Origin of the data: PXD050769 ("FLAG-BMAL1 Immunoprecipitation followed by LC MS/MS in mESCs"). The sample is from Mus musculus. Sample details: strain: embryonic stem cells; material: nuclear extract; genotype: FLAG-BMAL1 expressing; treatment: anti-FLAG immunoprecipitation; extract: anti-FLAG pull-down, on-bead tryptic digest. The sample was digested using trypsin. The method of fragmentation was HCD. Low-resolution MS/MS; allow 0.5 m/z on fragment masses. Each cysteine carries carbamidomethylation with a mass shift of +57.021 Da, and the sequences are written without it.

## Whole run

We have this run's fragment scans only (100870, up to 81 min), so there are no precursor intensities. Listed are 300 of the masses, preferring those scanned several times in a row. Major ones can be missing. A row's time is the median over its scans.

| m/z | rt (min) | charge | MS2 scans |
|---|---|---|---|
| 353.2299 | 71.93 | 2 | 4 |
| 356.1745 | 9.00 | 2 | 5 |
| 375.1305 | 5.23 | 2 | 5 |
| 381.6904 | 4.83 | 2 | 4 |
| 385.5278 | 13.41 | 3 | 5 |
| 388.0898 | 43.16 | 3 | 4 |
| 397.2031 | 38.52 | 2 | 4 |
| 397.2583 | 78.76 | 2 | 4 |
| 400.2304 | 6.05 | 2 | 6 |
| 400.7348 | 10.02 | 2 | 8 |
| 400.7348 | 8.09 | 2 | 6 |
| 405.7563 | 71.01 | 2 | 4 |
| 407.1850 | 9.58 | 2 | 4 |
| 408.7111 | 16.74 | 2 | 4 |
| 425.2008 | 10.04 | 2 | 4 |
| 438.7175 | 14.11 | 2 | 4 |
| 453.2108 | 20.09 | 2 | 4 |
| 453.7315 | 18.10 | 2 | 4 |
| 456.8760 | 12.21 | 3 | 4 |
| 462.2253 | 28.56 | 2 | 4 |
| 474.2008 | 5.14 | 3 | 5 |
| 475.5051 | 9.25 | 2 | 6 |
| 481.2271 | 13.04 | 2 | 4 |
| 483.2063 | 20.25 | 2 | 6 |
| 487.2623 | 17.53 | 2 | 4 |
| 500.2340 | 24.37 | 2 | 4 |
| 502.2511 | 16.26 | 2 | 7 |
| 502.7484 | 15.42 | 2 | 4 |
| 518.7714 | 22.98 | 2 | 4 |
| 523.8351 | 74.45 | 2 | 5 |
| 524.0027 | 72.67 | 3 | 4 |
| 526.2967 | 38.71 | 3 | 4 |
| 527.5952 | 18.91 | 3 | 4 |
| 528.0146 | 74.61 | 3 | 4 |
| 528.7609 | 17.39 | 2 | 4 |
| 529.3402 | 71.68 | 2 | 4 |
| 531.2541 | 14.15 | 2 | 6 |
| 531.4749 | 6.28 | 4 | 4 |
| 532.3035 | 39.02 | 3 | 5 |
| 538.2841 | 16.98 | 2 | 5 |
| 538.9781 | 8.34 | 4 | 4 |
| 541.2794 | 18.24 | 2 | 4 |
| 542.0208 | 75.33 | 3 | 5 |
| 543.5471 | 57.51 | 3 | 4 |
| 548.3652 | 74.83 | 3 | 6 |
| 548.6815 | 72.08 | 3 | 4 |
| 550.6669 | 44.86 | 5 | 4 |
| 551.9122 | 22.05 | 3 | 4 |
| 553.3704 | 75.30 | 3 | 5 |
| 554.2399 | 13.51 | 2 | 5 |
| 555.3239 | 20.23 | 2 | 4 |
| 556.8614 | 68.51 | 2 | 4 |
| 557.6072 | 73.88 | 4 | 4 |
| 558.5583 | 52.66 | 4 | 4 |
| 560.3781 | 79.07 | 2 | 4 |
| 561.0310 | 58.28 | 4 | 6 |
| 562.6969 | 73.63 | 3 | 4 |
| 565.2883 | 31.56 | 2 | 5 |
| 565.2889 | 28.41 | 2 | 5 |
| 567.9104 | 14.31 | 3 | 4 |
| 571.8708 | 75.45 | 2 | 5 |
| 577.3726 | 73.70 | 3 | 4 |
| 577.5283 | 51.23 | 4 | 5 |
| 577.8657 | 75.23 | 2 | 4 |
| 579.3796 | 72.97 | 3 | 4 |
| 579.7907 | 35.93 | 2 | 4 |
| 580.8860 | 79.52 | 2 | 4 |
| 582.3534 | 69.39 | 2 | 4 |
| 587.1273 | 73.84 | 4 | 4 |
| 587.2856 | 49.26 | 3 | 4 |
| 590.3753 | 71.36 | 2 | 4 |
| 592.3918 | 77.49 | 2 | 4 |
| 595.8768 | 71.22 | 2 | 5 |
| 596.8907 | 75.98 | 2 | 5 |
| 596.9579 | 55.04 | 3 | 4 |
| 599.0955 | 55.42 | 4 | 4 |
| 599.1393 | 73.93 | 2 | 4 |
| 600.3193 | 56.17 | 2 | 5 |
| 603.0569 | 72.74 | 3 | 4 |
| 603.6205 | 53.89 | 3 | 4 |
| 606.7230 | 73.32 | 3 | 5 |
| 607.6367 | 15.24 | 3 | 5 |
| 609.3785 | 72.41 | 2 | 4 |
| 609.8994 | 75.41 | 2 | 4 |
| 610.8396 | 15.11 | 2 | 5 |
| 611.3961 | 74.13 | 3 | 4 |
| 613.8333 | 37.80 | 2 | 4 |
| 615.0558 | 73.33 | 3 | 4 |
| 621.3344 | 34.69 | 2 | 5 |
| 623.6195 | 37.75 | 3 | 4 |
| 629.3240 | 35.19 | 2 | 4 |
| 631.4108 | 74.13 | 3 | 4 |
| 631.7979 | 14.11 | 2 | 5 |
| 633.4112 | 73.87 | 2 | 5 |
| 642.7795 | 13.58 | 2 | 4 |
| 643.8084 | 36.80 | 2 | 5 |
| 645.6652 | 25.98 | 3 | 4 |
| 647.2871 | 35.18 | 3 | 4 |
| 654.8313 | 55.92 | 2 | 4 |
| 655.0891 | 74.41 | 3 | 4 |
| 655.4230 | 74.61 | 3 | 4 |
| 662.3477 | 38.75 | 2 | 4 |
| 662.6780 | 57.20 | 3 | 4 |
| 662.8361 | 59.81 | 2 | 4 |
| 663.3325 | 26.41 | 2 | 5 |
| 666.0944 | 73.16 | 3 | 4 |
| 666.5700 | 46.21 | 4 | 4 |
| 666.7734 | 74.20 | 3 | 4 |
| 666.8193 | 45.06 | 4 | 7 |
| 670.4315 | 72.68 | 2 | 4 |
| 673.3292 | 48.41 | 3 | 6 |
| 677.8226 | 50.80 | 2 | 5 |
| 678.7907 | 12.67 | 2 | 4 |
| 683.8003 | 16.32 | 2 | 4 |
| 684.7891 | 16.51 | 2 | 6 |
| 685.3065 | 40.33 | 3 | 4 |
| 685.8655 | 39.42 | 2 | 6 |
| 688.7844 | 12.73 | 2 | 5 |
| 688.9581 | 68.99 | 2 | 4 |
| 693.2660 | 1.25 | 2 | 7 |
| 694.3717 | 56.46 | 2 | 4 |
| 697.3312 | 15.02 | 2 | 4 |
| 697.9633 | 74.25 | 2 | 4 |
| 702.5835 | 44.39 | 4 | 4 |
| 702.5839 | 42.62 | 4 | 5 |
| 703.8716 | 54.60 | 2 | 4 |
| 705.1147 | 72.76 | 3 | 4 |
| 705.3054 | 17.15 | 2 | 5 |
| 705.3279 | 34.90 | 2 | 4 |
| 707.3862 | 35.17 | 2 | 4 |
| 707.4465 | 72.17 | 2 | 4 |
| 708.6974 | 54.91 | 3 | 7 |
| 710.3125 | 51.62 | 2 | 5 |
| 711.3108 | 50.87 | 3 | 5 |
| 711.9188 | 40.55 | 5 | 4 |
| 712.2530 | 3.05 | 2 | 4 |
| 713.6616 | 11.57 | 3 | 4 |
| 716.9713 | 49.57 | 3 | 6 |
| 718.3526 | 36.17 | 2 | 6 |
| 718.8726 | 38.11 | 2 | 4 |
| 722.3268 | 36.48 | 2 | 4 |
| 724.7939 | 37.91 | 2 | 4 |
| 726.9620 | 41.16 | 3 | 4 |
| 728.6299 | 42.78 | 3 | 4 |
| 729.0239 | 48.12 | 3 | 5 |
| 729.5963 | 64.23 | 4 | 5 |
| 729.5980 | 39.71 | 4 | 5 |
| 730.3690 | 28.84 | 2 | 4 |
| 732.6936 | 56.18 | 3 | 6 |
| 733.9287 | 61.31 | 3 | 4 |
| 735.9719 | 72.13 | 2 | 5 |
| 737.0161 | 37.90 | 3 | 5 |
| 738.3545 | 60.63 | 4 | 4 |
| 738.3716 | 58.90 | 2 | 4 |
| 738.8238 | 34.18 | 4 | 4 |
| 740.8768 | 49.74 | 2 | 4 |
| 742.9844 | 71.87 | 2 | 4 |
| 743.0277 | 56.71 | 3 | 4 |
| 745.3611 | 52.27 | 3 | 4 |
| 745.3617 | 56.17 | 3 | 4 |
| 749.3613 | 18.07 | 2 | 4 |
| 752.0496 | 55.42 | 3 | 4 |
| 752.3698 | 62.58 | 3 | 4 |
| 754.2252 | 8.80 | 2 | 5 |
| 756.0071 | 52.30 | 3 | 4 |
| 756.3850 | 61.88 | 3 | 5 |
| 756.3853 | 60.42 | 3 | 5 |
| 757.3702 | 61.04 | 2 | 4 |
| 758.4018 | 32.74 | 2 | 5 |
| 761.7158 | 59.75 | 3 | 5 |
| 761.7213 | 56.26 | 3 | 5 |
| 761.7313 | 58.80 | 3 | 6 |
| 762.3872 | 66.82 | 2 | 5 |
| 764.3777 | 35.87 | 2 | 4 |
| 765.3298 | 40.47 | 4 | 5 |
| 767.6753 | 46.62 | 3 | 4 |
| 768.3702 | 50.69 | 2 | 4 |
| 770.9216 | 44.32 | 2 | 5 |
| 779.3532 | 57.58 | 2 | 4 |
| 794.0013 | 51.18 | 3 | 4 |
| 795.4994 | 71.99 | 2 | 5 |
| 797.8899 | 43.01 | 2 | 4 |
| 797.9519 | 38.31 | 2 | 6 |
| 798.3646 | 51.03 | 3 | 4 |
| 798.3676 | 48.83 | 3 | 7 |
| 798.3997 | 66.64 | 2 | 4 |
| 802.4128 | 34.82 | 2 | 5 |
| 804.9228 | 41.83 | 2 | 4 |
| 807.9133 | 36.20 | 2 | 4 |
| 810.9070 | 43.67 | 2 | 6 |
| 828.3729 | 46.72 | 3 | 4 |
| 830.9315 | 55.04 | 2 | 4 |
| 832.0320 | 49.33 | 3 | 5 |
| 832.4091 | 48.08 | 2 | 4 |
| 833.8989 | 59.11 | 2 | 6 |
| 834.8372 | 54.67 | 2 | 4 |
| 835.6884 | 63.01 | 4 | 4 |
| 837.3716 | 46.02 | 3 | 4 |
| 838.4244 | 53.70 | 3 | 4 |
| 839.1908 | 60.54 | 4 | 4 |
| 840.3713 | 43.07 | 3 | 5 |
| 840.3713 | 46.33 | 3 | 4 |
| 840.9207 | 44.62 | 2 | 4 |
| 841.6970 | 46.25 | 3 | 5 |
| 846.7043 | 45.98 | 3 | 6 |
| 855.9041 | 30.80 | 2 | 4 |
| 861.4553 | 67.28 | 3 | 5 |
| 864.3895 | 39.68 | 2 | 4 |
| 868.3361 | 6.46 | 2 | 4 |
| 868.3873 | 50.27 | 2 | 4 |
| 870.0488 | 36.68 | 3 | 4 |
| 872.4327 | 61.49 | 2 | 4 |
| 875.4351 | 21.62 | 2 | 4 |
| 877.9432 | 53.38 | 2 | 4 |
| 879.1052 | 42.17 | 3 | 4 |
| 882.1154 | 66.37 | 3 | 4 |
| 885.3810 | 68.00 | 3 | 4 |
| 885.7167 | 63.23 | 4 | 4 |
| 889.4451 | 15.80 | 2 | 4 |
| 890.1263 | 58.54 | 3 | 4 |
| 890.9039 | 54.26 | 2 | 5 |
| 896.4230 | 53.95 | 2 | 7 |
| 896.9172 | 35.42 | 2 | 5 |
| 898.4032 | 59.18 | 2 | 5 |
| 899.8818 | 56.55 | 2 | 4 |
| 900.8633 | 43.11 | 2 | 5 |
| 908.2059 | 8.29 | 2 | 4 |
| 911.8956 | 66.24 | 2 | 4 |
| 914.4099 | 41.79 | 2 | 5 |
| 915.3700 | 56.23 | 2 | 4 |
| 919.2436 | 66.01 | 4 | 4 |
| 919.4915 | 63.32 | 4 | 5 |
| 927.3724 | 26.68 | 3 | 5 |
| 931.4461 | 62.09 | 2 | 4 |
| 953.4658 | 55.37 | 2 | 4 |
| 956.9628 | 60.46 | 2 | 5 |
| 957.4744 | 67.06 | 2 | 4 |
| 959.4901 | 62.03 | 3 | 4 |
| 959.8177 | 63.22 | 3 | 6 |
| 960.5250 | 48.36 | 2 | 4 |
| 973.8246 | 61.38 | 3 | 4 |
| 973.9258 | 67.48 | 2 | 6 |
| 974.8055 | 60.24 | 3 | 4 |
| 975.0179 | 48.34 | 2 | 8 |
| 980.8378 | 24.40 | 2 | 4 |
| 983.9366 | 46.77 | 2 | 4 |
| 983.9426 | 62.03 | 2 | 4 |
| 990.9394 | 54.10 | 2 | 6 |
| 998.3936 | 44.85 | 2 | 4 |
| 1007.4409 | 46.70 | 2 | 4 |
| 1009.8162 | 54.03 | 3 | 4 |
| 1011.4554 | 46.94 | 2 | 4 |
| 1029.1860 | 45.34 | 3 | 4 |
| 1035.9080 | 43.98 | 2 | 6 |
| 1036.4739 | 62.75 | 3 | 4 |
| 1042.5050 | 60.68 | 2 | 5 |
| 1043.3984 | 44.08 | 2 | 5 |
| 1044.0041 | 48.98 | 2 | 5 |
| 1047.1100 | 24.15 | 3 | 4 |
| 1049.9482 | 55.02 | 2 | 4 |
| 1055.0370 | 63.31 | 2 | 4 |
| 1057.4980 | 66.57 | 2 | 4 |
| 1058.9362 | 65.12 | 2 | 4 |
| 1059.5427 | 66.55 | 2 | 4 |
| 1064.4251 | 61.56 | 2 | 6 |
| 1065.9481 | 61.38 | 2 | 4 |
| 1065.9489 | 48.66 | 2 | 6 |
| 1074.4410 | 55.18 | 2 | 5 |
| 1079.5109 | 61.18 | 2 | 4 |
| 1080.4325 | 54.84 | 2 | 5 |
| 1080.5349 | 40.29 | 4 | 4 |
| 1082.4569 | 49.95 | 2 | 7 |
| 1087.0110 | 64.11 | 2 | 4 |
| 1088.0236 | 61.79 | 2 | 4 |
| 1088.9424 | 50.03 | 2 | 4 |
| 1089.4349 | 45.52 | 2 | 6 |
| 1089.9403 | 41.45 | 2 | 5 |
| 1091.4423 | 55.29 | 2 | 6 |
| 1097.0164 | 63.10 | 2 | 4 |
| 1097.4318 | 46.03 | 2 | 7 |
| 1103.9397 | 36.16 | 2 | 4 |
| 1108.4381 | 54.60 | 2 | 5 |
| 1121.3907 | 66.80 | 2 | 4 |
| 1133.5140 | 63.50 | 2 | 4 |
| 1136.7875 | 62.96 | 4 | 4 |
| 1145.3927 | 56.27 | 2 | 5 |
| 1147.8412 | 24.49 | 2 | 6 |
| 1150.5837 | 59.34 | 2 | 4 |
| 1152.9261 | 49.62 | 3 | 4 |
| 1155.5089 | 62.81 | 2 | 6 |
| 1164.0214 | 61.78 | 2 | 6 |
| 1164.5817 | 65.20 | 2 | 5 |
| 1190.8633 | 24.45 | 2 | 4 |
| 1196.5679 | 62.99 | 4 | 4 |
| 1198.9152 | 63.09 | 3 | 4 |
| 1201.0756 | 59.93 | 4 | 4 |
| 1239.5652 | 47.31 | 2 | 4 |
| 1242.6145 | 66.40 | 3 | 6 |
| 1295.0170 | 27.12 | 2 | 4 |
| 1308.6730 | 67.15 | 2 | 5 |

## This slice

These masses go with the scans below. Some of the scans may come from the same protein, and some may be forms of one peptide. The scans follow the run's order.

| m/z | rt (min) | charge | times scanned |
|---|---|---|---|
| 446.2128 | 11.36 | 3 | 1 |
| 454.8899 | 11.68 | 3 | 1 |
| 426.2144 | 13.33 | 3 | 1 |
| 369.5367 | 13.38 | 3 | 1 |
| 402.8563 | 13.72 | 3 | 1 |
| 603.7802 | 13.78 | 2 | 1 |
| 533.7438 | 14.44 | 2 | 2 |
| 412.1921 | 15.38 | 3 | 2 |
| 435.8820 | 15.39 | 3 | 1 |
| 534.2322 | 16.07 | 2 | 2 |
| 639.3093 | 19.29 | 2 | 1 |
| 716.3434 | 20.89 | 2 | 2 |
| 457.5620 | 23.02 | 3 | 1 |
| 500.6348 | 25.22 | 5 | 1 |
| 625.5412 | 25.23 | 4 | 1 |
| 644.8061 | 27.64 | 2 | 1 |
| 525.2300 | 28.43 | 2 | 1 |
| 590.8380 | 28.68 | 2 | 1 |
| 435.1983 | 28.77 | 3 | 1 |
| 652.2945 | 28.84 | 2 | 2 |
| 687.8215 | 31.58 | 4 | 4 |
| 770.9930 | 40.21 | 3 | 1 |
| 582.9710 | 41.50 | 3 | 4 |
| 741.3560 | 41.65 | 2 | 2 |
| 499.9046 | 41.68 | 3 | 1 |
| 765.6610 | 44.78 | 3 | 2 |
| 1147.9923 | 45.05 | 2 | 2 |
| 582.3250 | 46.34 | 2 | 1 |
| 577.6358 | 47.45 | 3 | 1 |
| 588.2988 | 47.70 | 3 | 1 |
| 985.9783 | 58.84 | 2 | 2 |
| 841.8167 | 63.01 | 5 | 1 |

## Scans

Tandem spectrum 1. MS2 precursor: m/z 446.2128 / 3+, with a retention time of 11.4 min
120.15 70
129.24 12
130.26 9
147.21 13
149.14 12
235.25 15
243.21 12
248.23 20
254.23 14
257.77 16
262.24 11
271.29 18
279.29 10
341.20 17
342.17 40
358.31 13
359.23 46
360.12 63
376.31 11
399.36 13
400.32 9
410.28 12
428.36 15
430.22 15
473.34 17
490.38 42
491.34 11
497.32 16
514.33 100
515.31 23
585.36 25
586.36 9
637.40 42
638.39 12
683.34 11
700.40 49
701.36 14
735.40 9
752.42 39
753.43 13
Possible sequences:
1) NRQDADFNQTK (prob. 0.99)
Fragment assignments:
514.33,b4
120.15,F immonium
700.40,b6
359.23,y3-NH3
637.40,y5
490.38,y4
752.42,y6
585.36,b5
515.31,b4 isotope
248.23,y2
271.29,b2
473.34,y4-NH3
257.77,b4++
497.32,b4-NH3
701.36,b6 isotope
254.23,b2-NH3
753.43,y6 isotope
358.31,y3-H2O
147.21,y1
399.36,b3
638.39,y5 isotope
243.21,a2
491.34,y4 isotope
376.31,y3
586.36,b5 isotope
735.40,y6-NH3

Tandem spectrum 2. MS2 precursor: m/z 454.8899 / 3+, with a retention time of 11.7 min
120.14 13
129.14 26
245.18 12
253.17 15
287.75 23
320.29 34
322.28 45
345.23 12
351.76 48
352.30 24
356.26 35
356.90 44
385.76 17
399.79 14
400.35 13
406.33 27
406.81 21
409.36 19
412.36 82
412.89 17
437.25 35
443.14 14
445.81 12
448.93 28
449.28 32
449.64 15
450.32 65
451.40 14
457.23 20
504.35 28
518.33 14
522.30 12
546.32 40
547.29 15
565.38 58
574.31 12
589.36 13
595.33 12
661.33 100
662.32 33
Possible sequences:
1) RYPEDHDFRK (prob. 0.99)
Fragment assignments:
661.33,b5
450.32,y3
565.38,y4
351.76,y5++
322.28,b5-H2O++
546.32,b4
320.29,b2
662.32,b5 isotope
449.28,parent-H2O+++
129.14,a1 or y1-H2O
457.23,b7++
409.36,y6++
547.29,b4 isotope
518.33,a4
399.79,b6++
451.40,y3 isotope
120.14,F immonium

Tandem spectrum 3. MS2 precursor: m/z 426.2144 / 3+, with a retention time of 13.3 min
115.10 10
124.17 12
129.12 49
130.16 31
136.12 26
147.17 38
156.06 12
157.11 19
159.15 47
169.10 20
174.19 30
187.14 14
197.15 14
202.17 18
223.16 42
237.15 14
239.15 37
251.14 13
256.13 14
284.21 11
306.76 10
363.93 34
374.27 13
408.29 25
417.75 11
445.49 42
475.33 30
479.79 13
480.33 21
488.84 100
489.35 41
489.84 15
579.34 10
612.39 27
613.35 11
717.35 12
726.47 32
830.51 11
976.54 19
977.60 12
Possible sequences:
1) NSVSYNHTNIK (prob. 0.99)
Fragment assignments:
488.84,y8++
129.12,y1-H2O
445.49,y7++
147.17,y1
363.93,y6++
726.47,y6
174.19,a2
475.33,y4
612.39,y5
136.12,Y immonium
976.54,y8
202.17,b2
479.79,y8-H2O++
374.27,y3
977.60,y8 isotope
613.35,y5 isotope
284.21,b3-NH3
306.76,y5++

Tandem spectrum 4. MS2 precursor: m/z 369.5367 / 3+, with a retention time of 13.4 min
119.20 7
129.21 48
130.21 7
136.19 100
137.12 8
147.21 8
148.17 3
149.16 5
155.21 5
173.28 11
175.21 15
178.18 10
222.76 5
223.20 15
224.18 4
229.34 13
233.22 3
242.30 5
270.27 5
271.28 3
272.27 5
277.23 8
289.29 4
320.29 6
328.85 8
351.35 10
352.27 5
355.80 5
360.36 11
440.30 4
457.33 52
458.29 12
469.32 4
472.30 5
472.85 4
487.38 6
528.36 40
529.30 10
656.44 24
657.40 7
Possible sequences:
1) YSSIKAPANR (prob. 0.99)
Fragment assignments:
136.19,Y immonium
457.33,y4
528.36,y5
656.44,y6
223.20,a2
175.21,y1
229.34,y4++
458.29,y4 isotope
360.36,y3
529.30,y5 isotope
328.85,y6++
657.40,y6 isotope
472.30,y9++
289.29,y2
440.30,y4-NH3
233.22,b2-H2O

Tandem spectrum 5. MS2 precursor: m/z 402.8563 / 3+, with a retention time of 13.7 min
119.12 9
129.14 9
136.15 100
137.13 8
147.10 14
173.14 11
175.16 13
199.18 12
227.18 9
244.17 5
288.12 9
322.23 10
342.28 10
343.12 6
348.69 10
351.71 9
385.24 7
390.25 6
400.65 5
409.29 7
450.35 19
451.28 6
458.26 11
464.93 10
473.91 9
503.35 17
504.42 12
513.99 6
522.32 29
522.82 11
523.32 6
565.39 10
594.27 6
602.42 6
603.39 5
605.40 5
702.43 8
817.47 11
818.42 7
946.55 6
Against scan 2, the neutral mass is about 156.10 Da lighter. The peaks in common include that scan's y3, y4, y5++ and y6++. Shifted by that mass: scan 2's b4 to 390.25 (b3 here).
Possible sequences:
1) YPEDHDFRK (prob. 0.99)
Fragment assignments:
136.15,Y immonium
450.35,y3
147.10,y1
817.47,y6
565.39,y4
464.93,y7-H2O++
129.14,y1-H2O
473.91,y7++
351.71,y5++
702.43,y5
818.42,y6 isotope
409.29,y6++
451.28,y3 isotope
390.25,b3
946.55,y7

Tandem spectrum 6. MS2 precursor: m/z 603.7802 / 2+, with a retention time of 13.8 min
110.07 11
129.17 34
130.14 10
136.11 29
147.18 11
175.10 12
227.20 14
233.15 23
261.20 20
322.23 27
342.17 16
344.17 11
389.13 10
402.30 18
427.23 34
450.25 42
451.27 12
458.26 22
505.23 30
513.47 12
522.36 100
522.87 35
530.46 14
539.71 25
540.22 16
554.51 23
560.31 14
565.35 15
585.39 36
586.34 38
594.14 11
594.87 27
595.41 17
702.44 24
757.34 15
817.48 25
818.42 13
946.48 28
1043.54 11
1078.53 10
The same neutral mass as scan 5, at another charge and at about the same time. Recurring here: that scan's y1, y3, y4, y5, y6 and y7.
Possible sequences:
1) YPEDHDFRK (prob. 0.99)
Fragment assignments:
522.36,y8++
450.25,y3
129.17,y1-H2O
505.23,b4
946.48,y7
594.87,parent-H2O++
817.48,y6
702.44,y5
233.15,a2
261.20,b2
565.35,y4
757.34,b6
818.42,y6 isotope
451.27,y3 isotope
513.47,y8-H2O++
110.07,H immonium
147.18,y1
1043.54,y8

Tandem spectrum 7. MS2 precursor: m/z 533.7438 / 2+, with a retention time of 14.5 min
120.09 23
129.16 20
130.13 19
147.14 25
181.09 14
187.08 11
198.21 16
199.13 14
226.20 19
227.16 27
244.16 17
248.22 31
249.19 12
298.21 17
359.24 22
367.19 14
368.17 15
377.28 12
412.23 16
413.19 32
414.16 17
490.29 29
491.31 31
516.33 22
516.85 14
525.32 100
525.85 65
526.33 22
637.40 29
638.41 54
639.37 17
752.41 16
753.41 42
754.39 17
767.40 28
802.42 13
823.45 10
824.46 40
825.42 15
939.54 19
Compared with scan 1, this peptide measures about 270.14 Da lighter. Shared peaks include scan 1's y1, y2, y4, y5 and y6. Moved by the same mass: that scan's b4 to 244.16 (b2 here).
Possible sequences:
1) QDADFNQTK (prob. 0.99)
Fragment assignments:
413.19,b4-NH3
248.22,y2
490.29,y4
637.40,y5
227.16,b2-NH3
147.14,y1
120.09,F immonium
359.24,y3-NH3
129.16,y1-H2O
226.20,b2-H2O
298.21,b3-NH3
244.16,b2
412.23,b4-H2O or y7++
752.41,y6
802.42,b7-NH3
823.45,y7

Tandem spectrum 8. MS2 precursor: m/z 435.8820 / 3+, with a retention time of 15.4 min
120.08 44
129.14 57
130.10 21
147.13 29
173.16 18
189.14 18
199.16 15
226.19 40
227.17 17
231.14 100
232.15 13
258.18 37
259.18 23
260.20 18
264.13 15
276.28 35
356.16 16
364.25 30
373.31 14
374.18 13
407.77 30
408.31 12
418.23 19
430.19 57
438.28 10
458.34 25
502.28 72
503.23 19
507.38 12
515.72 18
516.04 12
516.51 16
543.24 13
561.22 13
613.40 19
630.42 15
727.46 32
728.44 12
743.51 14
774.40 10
Possible sequences:
1) QFDTSPKPEEK (prob. 0.99)
Fragment assignments:
502.28,y4
129.14,y1-H2O
430.19,parent-H2O+++
120.08,F immonium
258.18,b2-H2O or y2-H2O
276.28,y2 or b2
727.46,y6
407.77,y7++
364.25,y6++
147.13,y1
458.34,y8++
503.23,y4 isotope
613.40,y5-NH3
515.72,y9++ or b9++
630.42,y5
728.44,y6 isotope

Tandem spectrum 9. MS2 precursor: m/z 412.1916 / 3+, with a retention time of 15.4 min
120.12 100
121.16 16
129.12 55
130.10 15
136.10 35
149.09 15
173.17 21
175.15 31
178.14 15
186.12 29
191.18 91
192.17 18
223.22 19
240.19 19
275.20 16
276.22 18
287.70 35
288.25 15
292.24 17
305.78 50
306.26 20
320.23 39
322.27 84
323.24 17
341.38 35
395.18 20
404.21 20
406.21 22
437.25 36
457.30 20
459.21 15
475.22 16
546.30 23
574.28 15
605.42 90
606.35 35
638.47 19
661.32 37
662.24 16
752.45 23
Relative to scan 2, this peptide measures about 128.09 Da lighter. The peaks in common include that scan's b2, b4, b5 and b7++. Shifted by that mass, divided by the ion's charge: that scan's y3 to 322.27 (y2 here), y4 to 437.25 (y3 here), y5++ to 287.70 (y4++ here).
Possible sequences:
1) RYPEDHDFR (prob. 0.99)
Fragment assignments:
120.12,F immonium
322.27,y2
129.12,a1
320.23,b2
661.32,b5
437.25,y3
287.70,y4++
136.10,Y immonium
175.15,y1
546.30,b4
406.21,parent-H2O+++
457.30,b7++
292.24,a2
662.24,b5 isotope
574.28,y4

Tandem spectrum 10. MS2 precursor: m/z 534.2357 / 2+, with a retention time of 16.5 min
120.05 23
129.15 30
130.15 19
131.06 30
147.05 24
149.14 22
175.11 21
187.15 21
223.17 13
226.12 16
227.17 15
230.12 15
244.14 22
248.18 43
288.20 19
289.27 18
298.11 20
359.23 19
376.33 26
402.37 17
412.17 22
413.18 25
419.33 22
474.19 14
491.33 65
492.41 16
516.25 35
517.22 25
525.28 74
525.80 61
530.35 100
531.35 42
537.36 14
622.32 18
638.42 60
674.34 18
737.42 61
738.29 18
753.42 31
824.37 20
Relative to scan 7, the neutral mass is about 0.98 Da heavier. Recurring here: that scan's b2, y1 and y2.
Possible sequences:
1) QDADFN[Deamidated]QTK (prob. 0.90)
2) QDADFNQ[Deamidated]TK (prob. 0.05)
The peaks do not settle the modification site.
Fragment assignments (top candidate):
525.28,parent-H2O++
491.33,y4
638.42,y5
248.18,y2
753.42,y6
129.15,y1-H2O
376.33,y3
413.18,b4-NH3
147.05,y1
120.05,F immonium
244.14,b2
412.17,b4-H2O
824.37,y7
298.11,b3-NH3
359.23,y3-NH3
674.34,b6-H2O
226.12,b2-H2O
492.41,y4 isotope

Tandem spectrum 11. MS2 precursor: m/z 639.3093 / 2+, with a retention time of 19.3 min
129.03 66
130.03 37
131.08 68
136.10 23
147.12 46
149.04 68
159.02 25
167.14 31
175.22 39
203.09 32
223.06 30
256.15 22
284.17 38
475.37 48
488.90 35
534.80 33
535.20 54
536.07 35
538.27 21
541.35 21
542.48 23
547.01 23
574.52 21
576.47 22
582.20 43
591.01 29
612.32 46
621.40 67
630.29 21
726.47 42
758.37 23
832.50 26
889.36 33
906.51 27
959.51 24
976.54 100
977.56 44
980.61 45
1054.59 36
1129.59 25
Compared with scan 3, the neutral mass is about 0.98 Da heavier. Recurring here: that scan's y1, y4, y5, y6, y8 and y8++.
Possible sequences:
1) N[Deamidated]SVSYNHTNIK (prob. 0.98)
Fragment assignments:
976.54,y8
129.03,y1-H2O
535.20,b5-NH3
475.37,y4
612.32,y5
147.12,y1
977.56,y8 isotope
726.47,y6
175.22,a2
284.17,b3-H2O
488.90,y8++
889.36,y7
203.09,b2
959.51,y8-NH3
136.10,Y immonium
538.27,y9++
630.29,parent-H2O++

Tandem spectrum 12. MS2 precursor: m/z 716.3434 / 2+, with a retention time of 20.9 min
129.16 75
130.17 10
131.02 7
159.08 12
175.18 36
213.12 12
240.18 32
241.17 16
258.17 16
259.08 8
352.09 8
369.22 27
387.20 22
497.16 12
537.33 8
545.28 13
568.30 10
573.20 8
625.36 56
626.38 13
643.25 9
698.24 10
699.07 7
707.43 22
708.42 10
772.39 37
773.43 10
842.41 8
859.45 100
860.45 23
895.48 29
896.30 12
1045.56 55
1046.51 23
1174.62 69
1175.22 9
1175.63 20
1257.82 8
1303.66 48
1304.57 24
Possible sequences:
1) KEEWSFGAQGHR (prob. 0.99)
Fragment assignments:
859.45,y8
1174.62,y10
625.36,y6
1045.56,y9
1303.66,y11
772.39,y7
175.18,y1
240.18,b2-H2O
369.22,y3 or b3-H2O
1304.57,y11 isotope
860.45,y8 isotope
387.20,b3
707.43,parent-H2O++
258.17,b2
545.28,a4
626.38,y6 isotope
497.16,y4
159.08,W immonium
773.43,y7 isotope
568.30,y5
643.25,b5-NH3
842.41,y8-NH3
573.20,b4
1257.82,b11

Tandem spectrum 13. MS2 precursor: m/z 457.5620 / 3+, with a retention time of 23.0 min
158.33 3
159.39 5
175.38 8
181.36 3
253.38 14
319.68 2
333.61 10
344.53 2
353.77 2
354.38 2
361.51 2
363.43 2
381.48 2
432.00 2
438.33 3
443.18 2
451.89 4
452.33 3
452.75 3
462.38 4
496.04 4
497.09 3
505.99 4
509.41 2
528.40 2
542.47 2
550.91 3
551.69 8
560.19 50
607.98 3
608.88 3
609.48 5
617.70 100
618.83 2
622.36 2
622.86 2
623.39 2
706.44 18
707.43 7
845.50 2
Possible sequences:
1) HDQQRPFTWR (prob. 0.99)
Fragment assignments:
617.70,y9++
560.19,y8++
706.44,y5
253.38,b2
333.61,b5++
175.38,y1
707.43,y5 isotope
609.48,y4
159.39,W immonium
496.04,y7++
462.38,y3
505.99,b8++
181.36,y2++
432.00,y6++
361.51,y2
509.41,b4

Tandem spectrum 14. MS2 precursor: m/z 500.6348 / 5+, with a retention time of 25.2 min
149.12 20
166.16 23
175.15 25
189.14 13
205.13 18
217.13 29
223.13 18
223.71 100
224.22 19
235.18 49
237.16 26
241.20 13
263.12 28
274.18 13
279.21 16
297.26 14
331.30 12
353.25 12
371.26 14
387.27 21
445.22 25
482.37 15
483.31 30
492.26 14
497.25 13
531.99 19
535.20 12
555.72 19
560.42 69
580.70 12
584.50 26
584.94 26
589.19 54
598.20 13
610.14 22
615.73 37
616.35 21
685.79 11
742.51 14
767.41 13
Possible sequences:
1) FDTYKPHQEYFPGRGDDDRR (prob. 0.85)
2) anything else (prob. 0.15)
Fragment assignments:
223.71,y3++
235.18,a2
615.73,y15+++
263.12,b2
445.22,b7++ or y7++
175.15,y1
166.16,y2++
497.25,parent-H2O^5
331.30,y2

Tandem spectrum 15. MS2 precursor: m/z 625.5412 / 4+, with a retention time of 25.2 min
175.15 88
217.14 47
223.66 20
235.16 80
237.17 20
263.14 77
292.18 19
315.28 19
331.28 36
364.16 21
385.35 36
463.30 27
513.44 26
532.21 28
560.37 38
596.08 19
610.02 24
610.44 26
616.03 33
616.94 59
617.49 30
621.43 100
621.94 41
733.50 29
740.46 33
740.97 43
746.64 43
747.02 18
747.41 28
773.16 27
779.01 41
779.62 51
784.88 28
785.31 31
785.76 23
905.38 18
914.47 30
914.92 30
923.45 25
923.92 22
The same neutral mass as scan 14, in a different charge state and at about the same time. Recurring here: that scan's b2, y1, y2, y3++ and y15+++.
Possible sequences:
1) FDTYKPHQEYFPGRGDDDRR (prob. 0.90)
Fragment assignments:
621.43,parent-H2O++++
175.15,y1
235.16,a2
263.14,b2
746.64,y18+++
331.28,y2
616.03,y15+++
733.50,y6
784.88,y19+++
364.16,b3
223.66,y3++
596.08,y10++

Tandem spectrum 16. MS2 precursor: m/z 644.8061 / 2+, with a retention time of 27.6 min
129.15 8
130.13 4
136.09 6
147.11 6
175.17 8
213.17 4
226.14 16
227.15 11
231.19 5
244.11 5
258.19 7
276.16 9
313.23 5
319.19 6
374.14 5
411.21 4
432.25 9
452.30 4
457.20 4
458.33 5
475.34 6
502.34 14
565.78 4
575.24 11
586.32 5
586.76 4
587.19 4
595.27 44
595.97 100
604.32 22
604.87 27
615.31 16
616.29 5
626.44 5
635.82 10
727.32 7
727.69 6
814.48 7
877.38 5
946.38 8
Possible sequences:
1) [Gln->pyro-Glu]-QFDTSPKPEEK (prob. 0.99)
Fragment assignments:
502.34,y4
635.82,parent-H2O++
276.16,y2
129.15,y1-H2O
258.19,y2-H2O
814.48,y7
475.34,b4
147.11,y1
231.19,a2
374.14,b3
457.20,b4-H2O

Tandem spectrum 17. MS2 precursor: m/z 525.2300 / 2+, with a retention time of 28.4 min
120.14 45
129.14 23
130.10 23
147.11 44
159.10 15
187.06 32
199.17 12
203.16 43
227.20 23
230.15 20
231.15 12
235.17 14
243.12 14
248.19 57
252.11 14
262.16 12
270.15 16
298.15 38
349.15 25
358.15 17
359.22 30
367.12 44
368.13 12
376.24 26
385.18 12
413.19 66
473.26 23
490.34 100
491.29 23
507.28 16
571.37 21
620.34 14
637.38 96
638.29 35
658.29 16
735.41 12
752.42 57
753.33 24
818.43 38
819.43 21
Compared with scan 7, this peptide measures about 17.03 Da lighter. Shared peaks include scan 7's y1, y2, y4, y5 and y6. Shifted by that mass: scan 7's b2 to 227.20.
Possible sequences:
1) [Gln->pyro-Glu]-QDADFNQTK (prob. 0.99)
Fragment assignments:
490.34,y4
637.38,y5
413.19,b4
248.19,y2
752.42,y6
120.14,F immonium
147.11,y1
298.15,b3
638.29,y5 isotope
359.22,y3-NH3
376.24,y3
753.33,y6 isotope
473.26,y4-NH3
129.14,y1-H2O
227.20,b2
491.29,y4 isotope
230.15,y2-H2O
270.15,a3
620.34,y5-NH3
735.41,y6-NH3
385.18,a4
199.17,a2

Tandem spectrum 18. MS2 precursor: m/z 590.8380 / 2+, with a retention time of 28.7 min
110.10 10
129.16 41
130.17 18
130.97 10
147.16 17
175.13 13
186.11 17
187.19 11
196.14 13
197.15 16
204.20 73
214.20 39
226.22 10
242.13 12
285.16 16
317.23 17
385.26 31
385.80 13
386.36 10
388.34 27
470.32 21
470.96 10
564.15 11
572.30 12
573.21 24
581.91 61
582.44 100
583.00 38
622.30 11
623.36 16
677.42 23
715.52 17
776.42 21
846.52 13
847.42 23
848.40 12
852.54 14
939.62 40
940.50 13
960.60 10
Possible sequences:
1) QISHDLVAIGK (prob. 0.99)
Fragment assignments:
204.20,y2
581.91,parent-H2O++
129.16,y1-H2O
939.62,y9
214.20,a2
388.34,y4
677.42,b6-NH3
847.42,b8-NH3
776.42,b7-NH3
470.32,y5-NH3 or y9++
186.11,y2-H2O
715.52,y7
317.23,y3
147.16,y1
852.54,y8
846.52,b8-H2O
940.50,y9 isotope
242.13,b2
848.40,b8-NH3 isotope
110.10,H immonium
960.60,b9-NH3

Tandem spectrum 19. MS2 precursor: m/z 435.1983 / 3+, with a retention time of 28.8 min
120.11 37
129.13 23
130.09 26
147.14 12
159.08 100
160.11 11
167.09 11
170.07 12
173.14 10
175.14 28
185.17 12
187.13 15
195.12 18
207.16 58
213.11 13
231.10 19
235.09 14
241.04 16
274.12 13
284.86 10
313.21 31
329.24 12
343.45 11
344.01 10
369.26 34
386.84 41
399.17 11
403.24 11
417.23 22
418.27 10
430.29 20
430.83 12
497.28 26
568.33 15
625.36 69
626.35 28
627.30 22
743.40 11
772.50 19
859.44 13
Against scan 12, the neutral mass is about 128.10 Da lighter. Shared peaks include scan 12's y1, y4, y5, y6, y7 and y8.
Possible sequences:
1) EEWSFGAQGHR (prob. 0.99)
Fragment assignments:
159.08,W immonium
625.36,y6
386.84,y7++
120.11,F immonium
369.26,y3
313.21,y6++
175.14,y1
626.35,y6 isotope
497.28,y4
417.23,a3
430.29,y8++
231.10,a2
772.50,y7
241.04,b2-H2O
568.33,y5
859.44,y8
185.17,y3++
284.86,y5++

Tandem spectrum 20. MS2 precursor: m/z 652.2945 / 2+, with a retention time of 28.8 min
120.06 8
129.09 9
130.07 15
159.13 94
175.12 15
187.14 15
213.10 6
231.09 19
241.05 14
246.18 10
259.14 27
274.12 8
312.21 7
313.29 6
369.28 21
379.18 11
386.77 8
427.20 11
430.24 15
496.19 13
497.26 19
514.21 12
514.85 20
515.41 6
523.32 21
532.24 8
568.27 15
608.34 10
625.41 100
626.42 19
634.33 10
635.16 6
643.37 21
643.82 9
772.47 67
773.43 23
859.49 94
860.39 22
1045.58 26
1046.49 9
Same neutral mass as scan 19, at another charge and at about the same time. Shared peaks include that scan's y3, y4, y5, y6, y7, y7++, y8 and y8++.
Possible sequences:
1) EEWSFGAQGHR (prob. 0.99)
Fragment assignments:
625.41,y6
159.13,W immonium
859.49,y8
772.47,y7
259.14,b2
1045.58,y9
773.43,y7 isotope
860.39,y8 isotope
643.37,parent-H2O++
523.32,y9++
369.28,y3
497.26,y4
626.42,y6 isotope
231.09,a2
430.24,y8++
175.12,y1
568.27,y5
514.21,b4-H2O
427.20,b3-H2O
608.34,y6-NH3
1046.49,y9 isotope
386.77,y7++
532.24,b4
120.06,F immonium
312.21,y2

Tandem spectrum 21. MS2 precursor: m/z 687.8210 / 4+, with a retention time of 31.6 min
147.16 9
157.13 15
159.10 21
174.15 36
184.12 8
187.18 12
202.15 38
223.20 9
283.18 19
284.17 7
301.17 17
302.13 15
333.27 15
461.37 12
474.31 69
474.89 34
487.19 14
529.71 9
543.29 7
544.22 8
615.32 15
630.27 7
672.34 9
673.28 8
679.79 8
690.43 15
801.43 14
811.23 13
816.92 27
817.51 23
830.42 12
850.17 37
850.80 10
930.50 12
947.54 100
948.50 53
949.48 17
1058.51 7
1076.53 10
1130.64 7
Possible sequences:
1) NSVSYNHTNIKDADLEPCNDKWK (prob. 0.99)
Fragment assignments:
947.54,y7
474.31,y7++
948.50,y7 isotope
202.15,b2
850.17,y21+++
174.15,a2
816.92,y20+++
159.10,W immonium
283.18,b3-H2O
301.17,b3
333.27,y2
690.43,y5
461.37,y3
930.50,y7-NH3
1076.53,y8
147.16,y1
672.34,y5-H2O
184.12,b2-H2O
1058.51,y8-H2O
630.27,b11++
1130.64,b10

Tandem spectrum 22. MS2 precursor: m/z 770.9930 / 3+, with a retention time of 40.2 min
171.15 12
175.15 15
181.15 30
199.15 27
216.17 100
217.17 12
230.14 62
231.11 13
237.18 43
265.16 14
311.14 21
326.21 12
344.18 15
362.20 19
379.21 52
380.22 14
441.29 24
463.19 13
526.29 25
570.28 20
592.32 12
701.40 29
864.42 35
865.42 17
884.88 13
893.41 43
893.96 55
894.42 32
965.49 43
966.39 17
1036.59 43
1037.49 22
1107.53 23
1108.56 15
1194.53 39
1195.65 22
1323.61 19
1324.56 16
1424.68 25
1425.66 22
Possible sequences:
1) SQYM[Oxidation]PTYTESAATYMEHER (prob. 0.99)
Fragment assignments:
216.17,b2
379.21,b3
965.49,y7
893.41,y15++
1036.59,y8
1194.53,y10
864.42,y6
701.40,y5
199.15,b2-NH3
1424.68,y12
526.29,b4
441.29,y3
1107.53,y9
1037.49,y8 isotope
1425.66,y12 isotope
1195.65,y10 isotope
570.28,y4
1323.61,y11
362.20,b3-NH3
966.39,y7 isotope
865.42,y6 isotope
1324.56,y11 isotope
175.15,y1
1108.56,y9 isotope
380.22,b3 isotope

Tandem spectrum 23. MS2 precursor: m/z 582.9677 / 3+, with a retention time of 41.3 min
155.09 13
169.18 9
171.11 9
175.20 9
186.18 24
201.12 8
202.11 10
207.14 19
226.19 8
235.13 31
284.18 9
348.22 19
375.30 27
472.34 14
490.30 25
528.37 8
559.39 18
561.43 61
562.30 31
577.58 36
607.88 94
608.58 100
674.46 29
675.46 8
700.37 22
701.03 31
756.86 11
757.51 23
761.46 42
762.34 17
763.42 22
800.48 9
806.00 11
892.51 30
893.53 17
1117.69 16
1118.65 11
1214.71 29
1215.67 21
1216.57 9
Possible sequences:
1) M[Oxidation]SLGKPPQMSLADSLR (prob. 0.99)
Fragment assignments:
607.88,y11++
561.43,y5
761.46,y7
235.13,b2
892.51,y8
1214.71,y11
674.46,y6
375.30,y3
490.30,y4
700.37,y13++
1215.67,y11 isotope
207.14,a2
348.22,b3
559.39,y10++
762.34,y7 isotope
893.53,y8 isotope
1117.69,y10
472.34,y4-H2O
756.86,y14++
1118.65,y10 isotope
800.48,y15++
175.20,y1
675.46,y6 isotope

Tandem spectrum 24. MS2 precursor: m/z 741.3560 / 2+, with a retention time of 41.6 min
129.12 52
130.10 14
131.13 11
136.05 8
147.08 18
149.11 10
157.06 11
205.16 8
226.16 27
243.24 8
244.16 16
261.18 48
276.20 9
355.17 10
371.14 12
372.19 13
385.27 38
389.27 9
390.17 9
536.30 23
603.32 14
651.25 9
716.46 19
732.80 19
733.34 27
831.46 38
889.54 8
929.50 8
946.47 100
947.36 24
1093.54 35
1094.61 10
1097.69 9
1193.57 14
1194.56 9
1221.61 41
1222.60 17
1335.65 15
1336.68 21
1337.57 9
Possible sequences:
1) RIDMSLDDFQNK (prob. 0.99)
Fragment assignments:
946.47,b8
129.12,a1
261.18,y2
1221.61,b10
385.27,b3
831.46,b7
1093.54,b9
733.34,parent-NH3++
947.36,b8 isotope
536.30,y4
716.46,b6
147.08,y1
1222.60,b10 isotope
244.16,y2-NH3
1335.65,b11
1193.57,a10
603.32,b5
372.19,y3-NH3
1094.61,b9 isotope
651.25,y5
1097.69,y9
389.27,y3
243.24,y2-H2O
929.50,b8-NH3

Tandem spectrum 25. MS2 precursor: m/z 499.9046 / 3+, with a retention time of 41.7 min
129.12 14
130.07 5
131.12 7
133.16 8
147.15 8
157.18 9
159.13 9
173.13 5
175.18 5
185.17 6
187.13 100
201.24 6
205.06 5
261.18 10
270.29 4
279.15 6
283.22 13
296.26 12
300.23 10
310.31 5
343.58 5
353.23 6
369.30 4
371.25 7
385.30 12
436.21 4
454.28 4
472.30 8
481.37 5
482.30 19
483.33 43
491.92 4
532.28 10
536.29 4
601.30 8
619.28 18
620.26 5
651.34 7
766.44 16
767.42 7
Against scan 24, this peptide measures about 15.99 Da heavier. The peaks in common include that scan's b3, y1, y2, y4 and y5.
Possible sequences:
1) RIDM[Oxidation]SLDDFQNK (prob. 0.99)
Fragment assignments:
483.33,y8++
619.28,b5 or b10++
766.44,y6
129.12,a1 or y1-H2O
385.30,b3
261.18,y2
532.28,b4
147.15,y1
601.30,b5-H2O
371.25,y3-H2O
767.42,y6 isotope
651.34,y5
131.12,y2++
310.31,b5++
536.29,y4
270.29,b2

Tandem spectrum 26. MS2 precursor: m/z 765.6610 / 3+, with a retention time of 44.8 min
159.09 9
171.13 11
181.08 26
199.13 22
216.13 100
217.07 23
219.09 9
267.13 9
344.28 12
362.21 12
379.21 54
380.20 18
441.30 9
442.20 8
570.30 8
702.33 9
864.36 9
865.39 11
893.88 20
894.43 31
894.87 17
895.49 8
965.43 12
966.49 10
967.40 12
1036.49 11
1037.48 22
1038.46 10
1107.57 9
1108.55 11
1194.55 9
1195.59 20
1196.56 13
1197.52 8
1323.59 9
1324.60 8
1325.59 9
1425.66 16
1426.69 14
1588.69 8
Against scan 22, this peptide measures about 16.00 Da lighter. Shared peaks include scan 22's y4, y6, y7, y8, y9, y10, y11 and y15++.
Possible sequences:
1) SQYMPTYTESAATYMEHER (prob. 0.99)
Fragment assignments:
216.13,b2
379.21,b3
199.13,b2-NH3
893.88,y15++
380.20,b3 isotope
965.43,y7
362.21,b3-NH3
1036.49,y8
1194.55,y10
441.30,y3
1323.59,y11
864.36,y6
1107.57,y9
570.30,y4
1324.60,y11 isotope

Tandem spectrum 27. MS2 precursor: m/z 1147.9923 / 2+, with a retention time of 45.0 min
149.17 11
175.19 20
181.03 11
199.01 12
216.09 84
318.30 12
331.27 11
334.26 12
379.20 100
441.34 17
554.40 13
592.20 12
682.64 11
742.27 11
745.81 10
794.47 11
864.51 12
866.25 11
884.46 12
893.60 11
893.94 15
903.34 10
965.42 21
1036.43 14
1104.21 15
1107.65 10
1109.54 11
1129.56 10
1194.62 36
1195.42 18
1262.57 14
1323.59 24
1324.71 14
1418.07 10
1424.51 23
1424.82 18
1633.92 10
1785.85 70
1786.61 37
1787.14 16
The same neutral mass as scan 26, at another charge and at about the same time. Shared peaks include scan 26's y3, y6, y7, y8, y9, y10, y11 and y15++.
Possible sequences:
1) SQYMPTYTESAATYMEHER (prob. 0.99)
Fragment assignments:
379.20,b3
216.09,b2
1785.85,y15
1194.62,y10
1323.59,y11
1424.51,y12
965.42,y7
175.19,y1
441.34,y3
1324.71,y11 isotope
1036.43,y8
554.40,y9++
864.51,y6
199.01,b2-NH3
884.46,y15-H2O++
794.47,y13++
893.60,y15++
1107.65,y9

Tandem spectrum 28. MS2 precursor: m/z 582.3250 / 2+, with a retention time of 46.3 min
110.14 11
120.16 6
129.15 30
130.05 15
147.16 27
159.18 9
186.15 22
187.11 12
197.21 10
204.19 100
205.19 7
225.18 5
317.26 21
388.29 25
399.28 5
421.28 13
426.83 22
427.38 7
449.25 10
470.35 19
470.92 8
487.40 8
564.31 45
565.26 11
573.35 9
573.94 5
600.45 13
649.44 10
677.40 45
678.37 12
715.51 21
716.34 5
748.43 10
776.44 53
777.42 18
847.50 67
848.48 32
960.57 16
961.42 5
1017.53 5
Relative to scan 18, this peptide measures about 17.03 Da lighter. The peaks in common include that scan's y1, y2, y3, y4 and y7. Shifted by that mass: scan 18's b2 to 225.18.
Possible sequences:
1) [Gln->pyro-Glu]-QISHDLVAIGK (prob. 0.99)
Fragment assignments:
204.19,y2
847.50,b8
776.44,b7
564.31,b5
677.40,b6
848.48,b8 isotope
129.15,y1-H2O
147.16,y1
388.29,y4
426.83,y8++
186.15,y2-H2O
317.26,y3
715.51,y7
470.35,y5-NH3 or y9++
777.42,b7 isotope
960.57,b9
600.45,y6
421.28,a4
678.37,b6 isotope
565.26,b5 isotope
110.14,H immonium
748.43,a7
449.25,b4
197.21,a2
573.35,parent-H2O++
487.40,y5
225.18,b2
961.42,b9 isotope
716.34,y7 isotope
1017.53,b10

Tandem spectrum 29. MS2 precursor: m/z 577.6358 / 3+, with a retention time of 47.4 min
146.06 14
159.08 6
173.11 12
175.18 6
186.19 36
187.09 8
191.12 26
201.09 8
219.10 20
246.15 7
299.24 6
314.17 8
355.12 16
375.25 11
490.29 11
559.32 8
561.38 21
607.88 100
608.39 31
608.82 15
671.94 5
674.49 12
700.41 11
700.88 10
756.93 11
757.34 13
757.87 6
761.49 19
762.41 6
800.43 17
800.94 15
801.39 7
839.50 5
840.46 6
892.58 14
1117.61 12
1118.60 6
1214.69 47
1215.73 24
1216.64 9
Compared with scan 23, the neutral mass is about 16.00 Da lighter. Shared peaks include that scan's y8, y10, y10++, y11, y11++, y13++, y14++ and y15++. Shifted by that mass: that scan's b2 to 219.10.
Possible sequences:
1) MSLGKPPQMSLADSLR (prob. 0.99)
Fragment assignments:
607.88,y11++
1214.69,y11
191.12,a2
1215.73,y11 isotope
561.38,y5
219.10,b2
761.49,y7
800.43,y15++
892.58,y8
757.34,y14++
1117.61,y10
674.49,y6
700.41,y13++
375.25,y3
490.29,y4
314.17,b3-H2O
559.32,y10++
201.09,b2-H2O
175.18,y1
762.41,y7 isotope
1118.60,y10 isotope
839.50,b8
671.94,y12++

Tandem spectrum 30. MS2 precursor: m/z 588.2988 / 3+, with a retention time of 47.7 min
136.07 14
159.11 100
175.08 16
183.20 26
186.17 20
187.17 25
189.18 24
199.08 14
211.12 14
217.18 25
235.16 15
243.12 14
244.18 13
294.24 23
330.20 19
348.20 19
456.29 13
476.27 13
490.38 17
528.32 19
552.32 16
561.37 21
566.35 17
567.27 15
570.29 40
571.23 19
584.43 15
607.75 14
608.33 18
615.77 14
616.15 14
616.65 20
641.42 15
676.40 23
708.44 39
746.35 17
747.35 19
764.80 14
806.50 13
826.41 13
Compared with scan 23, this peptide measures about 15.99 Da heavier. The peaks in common include scan 23's b2, b3, y1, y4 and y5. Moved by the same mass, divided by the ion's charge: scan 23's y11++ to 615.77, y13++ to 708.44.
Possible sequences:
1) M[Oxidation]SLGKPPQM[Oxidation]SLADSLR (prob. 0.90)
Fragment assignments:
708.44,y13++
217.18,b2-H2O
561.37,y5
330.20,b3-H2O
348.20,b3
490.38,y4
175.08,y1
235.16,b2
615.77,y11++

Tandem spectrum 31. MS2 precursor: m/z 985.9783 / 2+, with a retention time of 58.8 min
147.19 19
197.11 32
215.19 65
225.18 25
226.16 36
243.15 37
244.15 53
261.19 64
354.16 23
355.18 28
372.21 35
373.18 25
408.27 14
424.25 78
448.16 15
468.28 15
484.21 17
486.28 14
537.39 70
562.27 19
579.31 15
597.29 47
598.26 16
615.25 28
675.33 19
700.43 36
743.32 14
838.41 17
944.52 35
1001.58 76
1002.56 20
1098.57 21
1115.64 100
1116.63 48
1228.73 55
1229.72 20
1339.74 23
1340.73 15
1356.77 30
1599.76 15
Possible sequences:
1) EIENEQINGPFYLYNK (prob. 0.99)
Fragment assignments:
1115.64,y9
424.25,y3
1001.58,y8
537.39,y4
215.19,a2
261.19,y2
1228.73,y10
244.15,y2-NH3
1116.63,y9 isotope
597.29,b5-H2O
243.15,b2
700.43,y5
944.52,y7
372.21,b3
1356.77,y11
355.18,b3-NH3
615.25,b5
225.18,b2-H2O
1339.74,y11-NH3
354.16,b3-H2O
1098.57,y9-NH3
1229.72,y10 isotope
1002.56,y8 isotope
147.19,y1
838.41,b7-H2O
1340.73,y11-NH3 isotope
468.28,b4-H2O
1599.76,y13
486.28,b4
743.32,b6

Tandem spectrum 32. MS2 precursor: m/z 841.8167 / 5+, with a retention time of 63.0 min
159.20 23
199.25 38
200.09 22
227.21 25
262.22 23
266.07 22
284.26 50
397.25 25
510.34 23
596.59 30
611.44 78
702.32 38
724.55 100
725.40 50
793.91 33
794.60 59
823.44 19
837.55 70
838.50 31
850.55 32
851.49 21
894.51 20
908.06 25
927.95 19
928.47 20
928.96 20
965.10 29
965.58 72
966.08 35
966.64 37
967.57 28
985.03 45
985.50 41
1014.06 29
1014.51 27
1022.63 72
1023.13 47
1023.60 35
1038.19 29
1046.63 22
Possible sequences:
1) TSDNFHPVFQHLDSTQNPENKPTEEFAQEIITLIHK (prob. 0.90)
Fragment assignments:
724.55,y6
611.44,y5
837.55,y7
284.26,y2
725.40,y6 isotope
985.03,b17++
199.25,y3++
702.32,b6
966.64,y8
966.08,y25+++
838.50,y7 isotope
965.10,b25+++
1038.19,b27+++
967.57,y8 isotope
1014.51,b26+++
397.25,y3
510.34,y4
927.95,b16++

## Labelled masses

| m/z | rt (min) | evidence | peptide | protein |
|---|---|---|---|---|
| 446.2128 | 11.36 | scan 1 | NRQDADFNQTK | Bclaf3 |
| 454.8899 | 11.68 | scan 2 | RYPEDHDFRK | Bclaf3 |
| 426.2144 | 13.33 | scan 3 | NSVSYNHTNIK | Bclaf3 |
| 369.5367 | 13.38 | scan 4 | YSSIKAPANR | Bclaf3 |
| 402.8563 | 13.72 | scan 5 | YPEDHDFRK | Bclaf3 |
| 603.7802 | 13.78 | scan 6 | YPEDHDFRK | Bclaf3 |
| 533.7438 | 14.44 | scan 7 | QDADFNQTK | Bclaf3 |
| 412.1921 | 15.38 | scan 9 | RYPEDHDFR | Bclaf3 |
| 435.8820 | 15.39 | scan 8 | QFDTSPKPEEK | Bclaf3 |
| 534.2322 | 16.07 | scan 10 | QDADFN[Deamidated]QTK (site uncertain) | Bclaf3 |
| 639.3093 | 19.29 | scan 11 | N[Deamidated]SVSYNHTNIK | Bclaf3 |
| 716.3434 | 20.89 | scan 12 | KEEWSFGAQGHR | Bclaf3 |
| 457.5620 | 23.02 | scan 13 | HDQQRPFTWR | Bclaf3 |
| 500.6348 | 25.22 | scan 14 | FDTYKPHQEYFPGRGDDDRR | Bclaf3 |
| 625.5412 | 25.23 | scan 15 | FDTYKPHQEYFPGRGDDDRR | Bclaf3 |
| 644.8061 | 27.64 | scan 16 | [Gln->pyro-Glu]-QFDTSPKPEEK | Bclaf3 |
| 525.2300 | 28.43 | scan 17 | [Gln->pyro-Glu]-QDADFNQTK | Bclaf3 |
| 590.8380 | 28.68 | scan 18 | QISHDLVAIGK | Bclaf3 |
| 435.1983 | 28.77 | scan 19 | EEWSFGAQGHR | Bclaf3 |
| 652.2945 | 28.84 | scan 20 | EEWSFGAQGHR | Bclaf3 |
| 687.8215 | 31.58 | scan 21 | NSVSYNHTNIKDADLEPCNDKWK | Bclaf3 |
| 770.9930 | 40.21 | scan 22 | SQYM[Oxidation]PTYTESAATYMEHER | Bclaf3 |
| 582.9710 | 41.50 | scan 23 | M[Oxidation]SLGKPPQMSLADSLR | Bclaf3 |
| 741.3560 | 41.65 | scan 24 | RIDMSLDDFQNK | Bclaf3 |
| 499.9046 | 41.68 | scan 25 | RIDM[Oxidation]SLDDFQNK | Bclaf3 |
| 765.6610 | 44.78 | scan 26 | SQYMPTYTESAATYMEHER | Bclaf3 |
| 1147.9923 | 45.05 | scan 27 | SQYMPTYTESAATYMEHER | Bclaf3 |
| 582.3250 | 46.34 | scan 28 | [Gln->pyro-Glu]-QISHDLVAIGK | Bclaf3 |
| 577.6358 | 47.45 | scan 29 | MSLGKPPQMSLADSLR | Bclaf3 |
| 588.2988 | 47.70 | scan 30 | M[Oxidation]SLGKPPQM[Oxidation]SLADSLR | Bclaf3 |
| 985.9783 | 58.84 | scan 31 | EIENEQINGPFYLYNK | Bclaf3 |
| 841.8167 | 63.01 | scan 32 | TSDNFHPVFQHLDSTQNPENKPTEEFAQEIITLIHK | Bclaf3 |

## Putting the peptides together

- Scans 1, 2, 3, 4, 5, 6, 7, 8, 9, 10, 11, 12, 13, 14, 15, 16, 17, 18, 19, 20, 21, 22, 23, 24, 25, 26, 27, 28, 29, 30, 31 and 32: 19 peptides of BCLAF1 and THRAP3 family member 3 (Bclaf3, A2AG58). These scans cover residues 41-50, 89-127, 167-182, 222-231, 269-280, 329-338, 350-388, 406-416, 449-495, 517-527 and 537-548 of its 752 residues.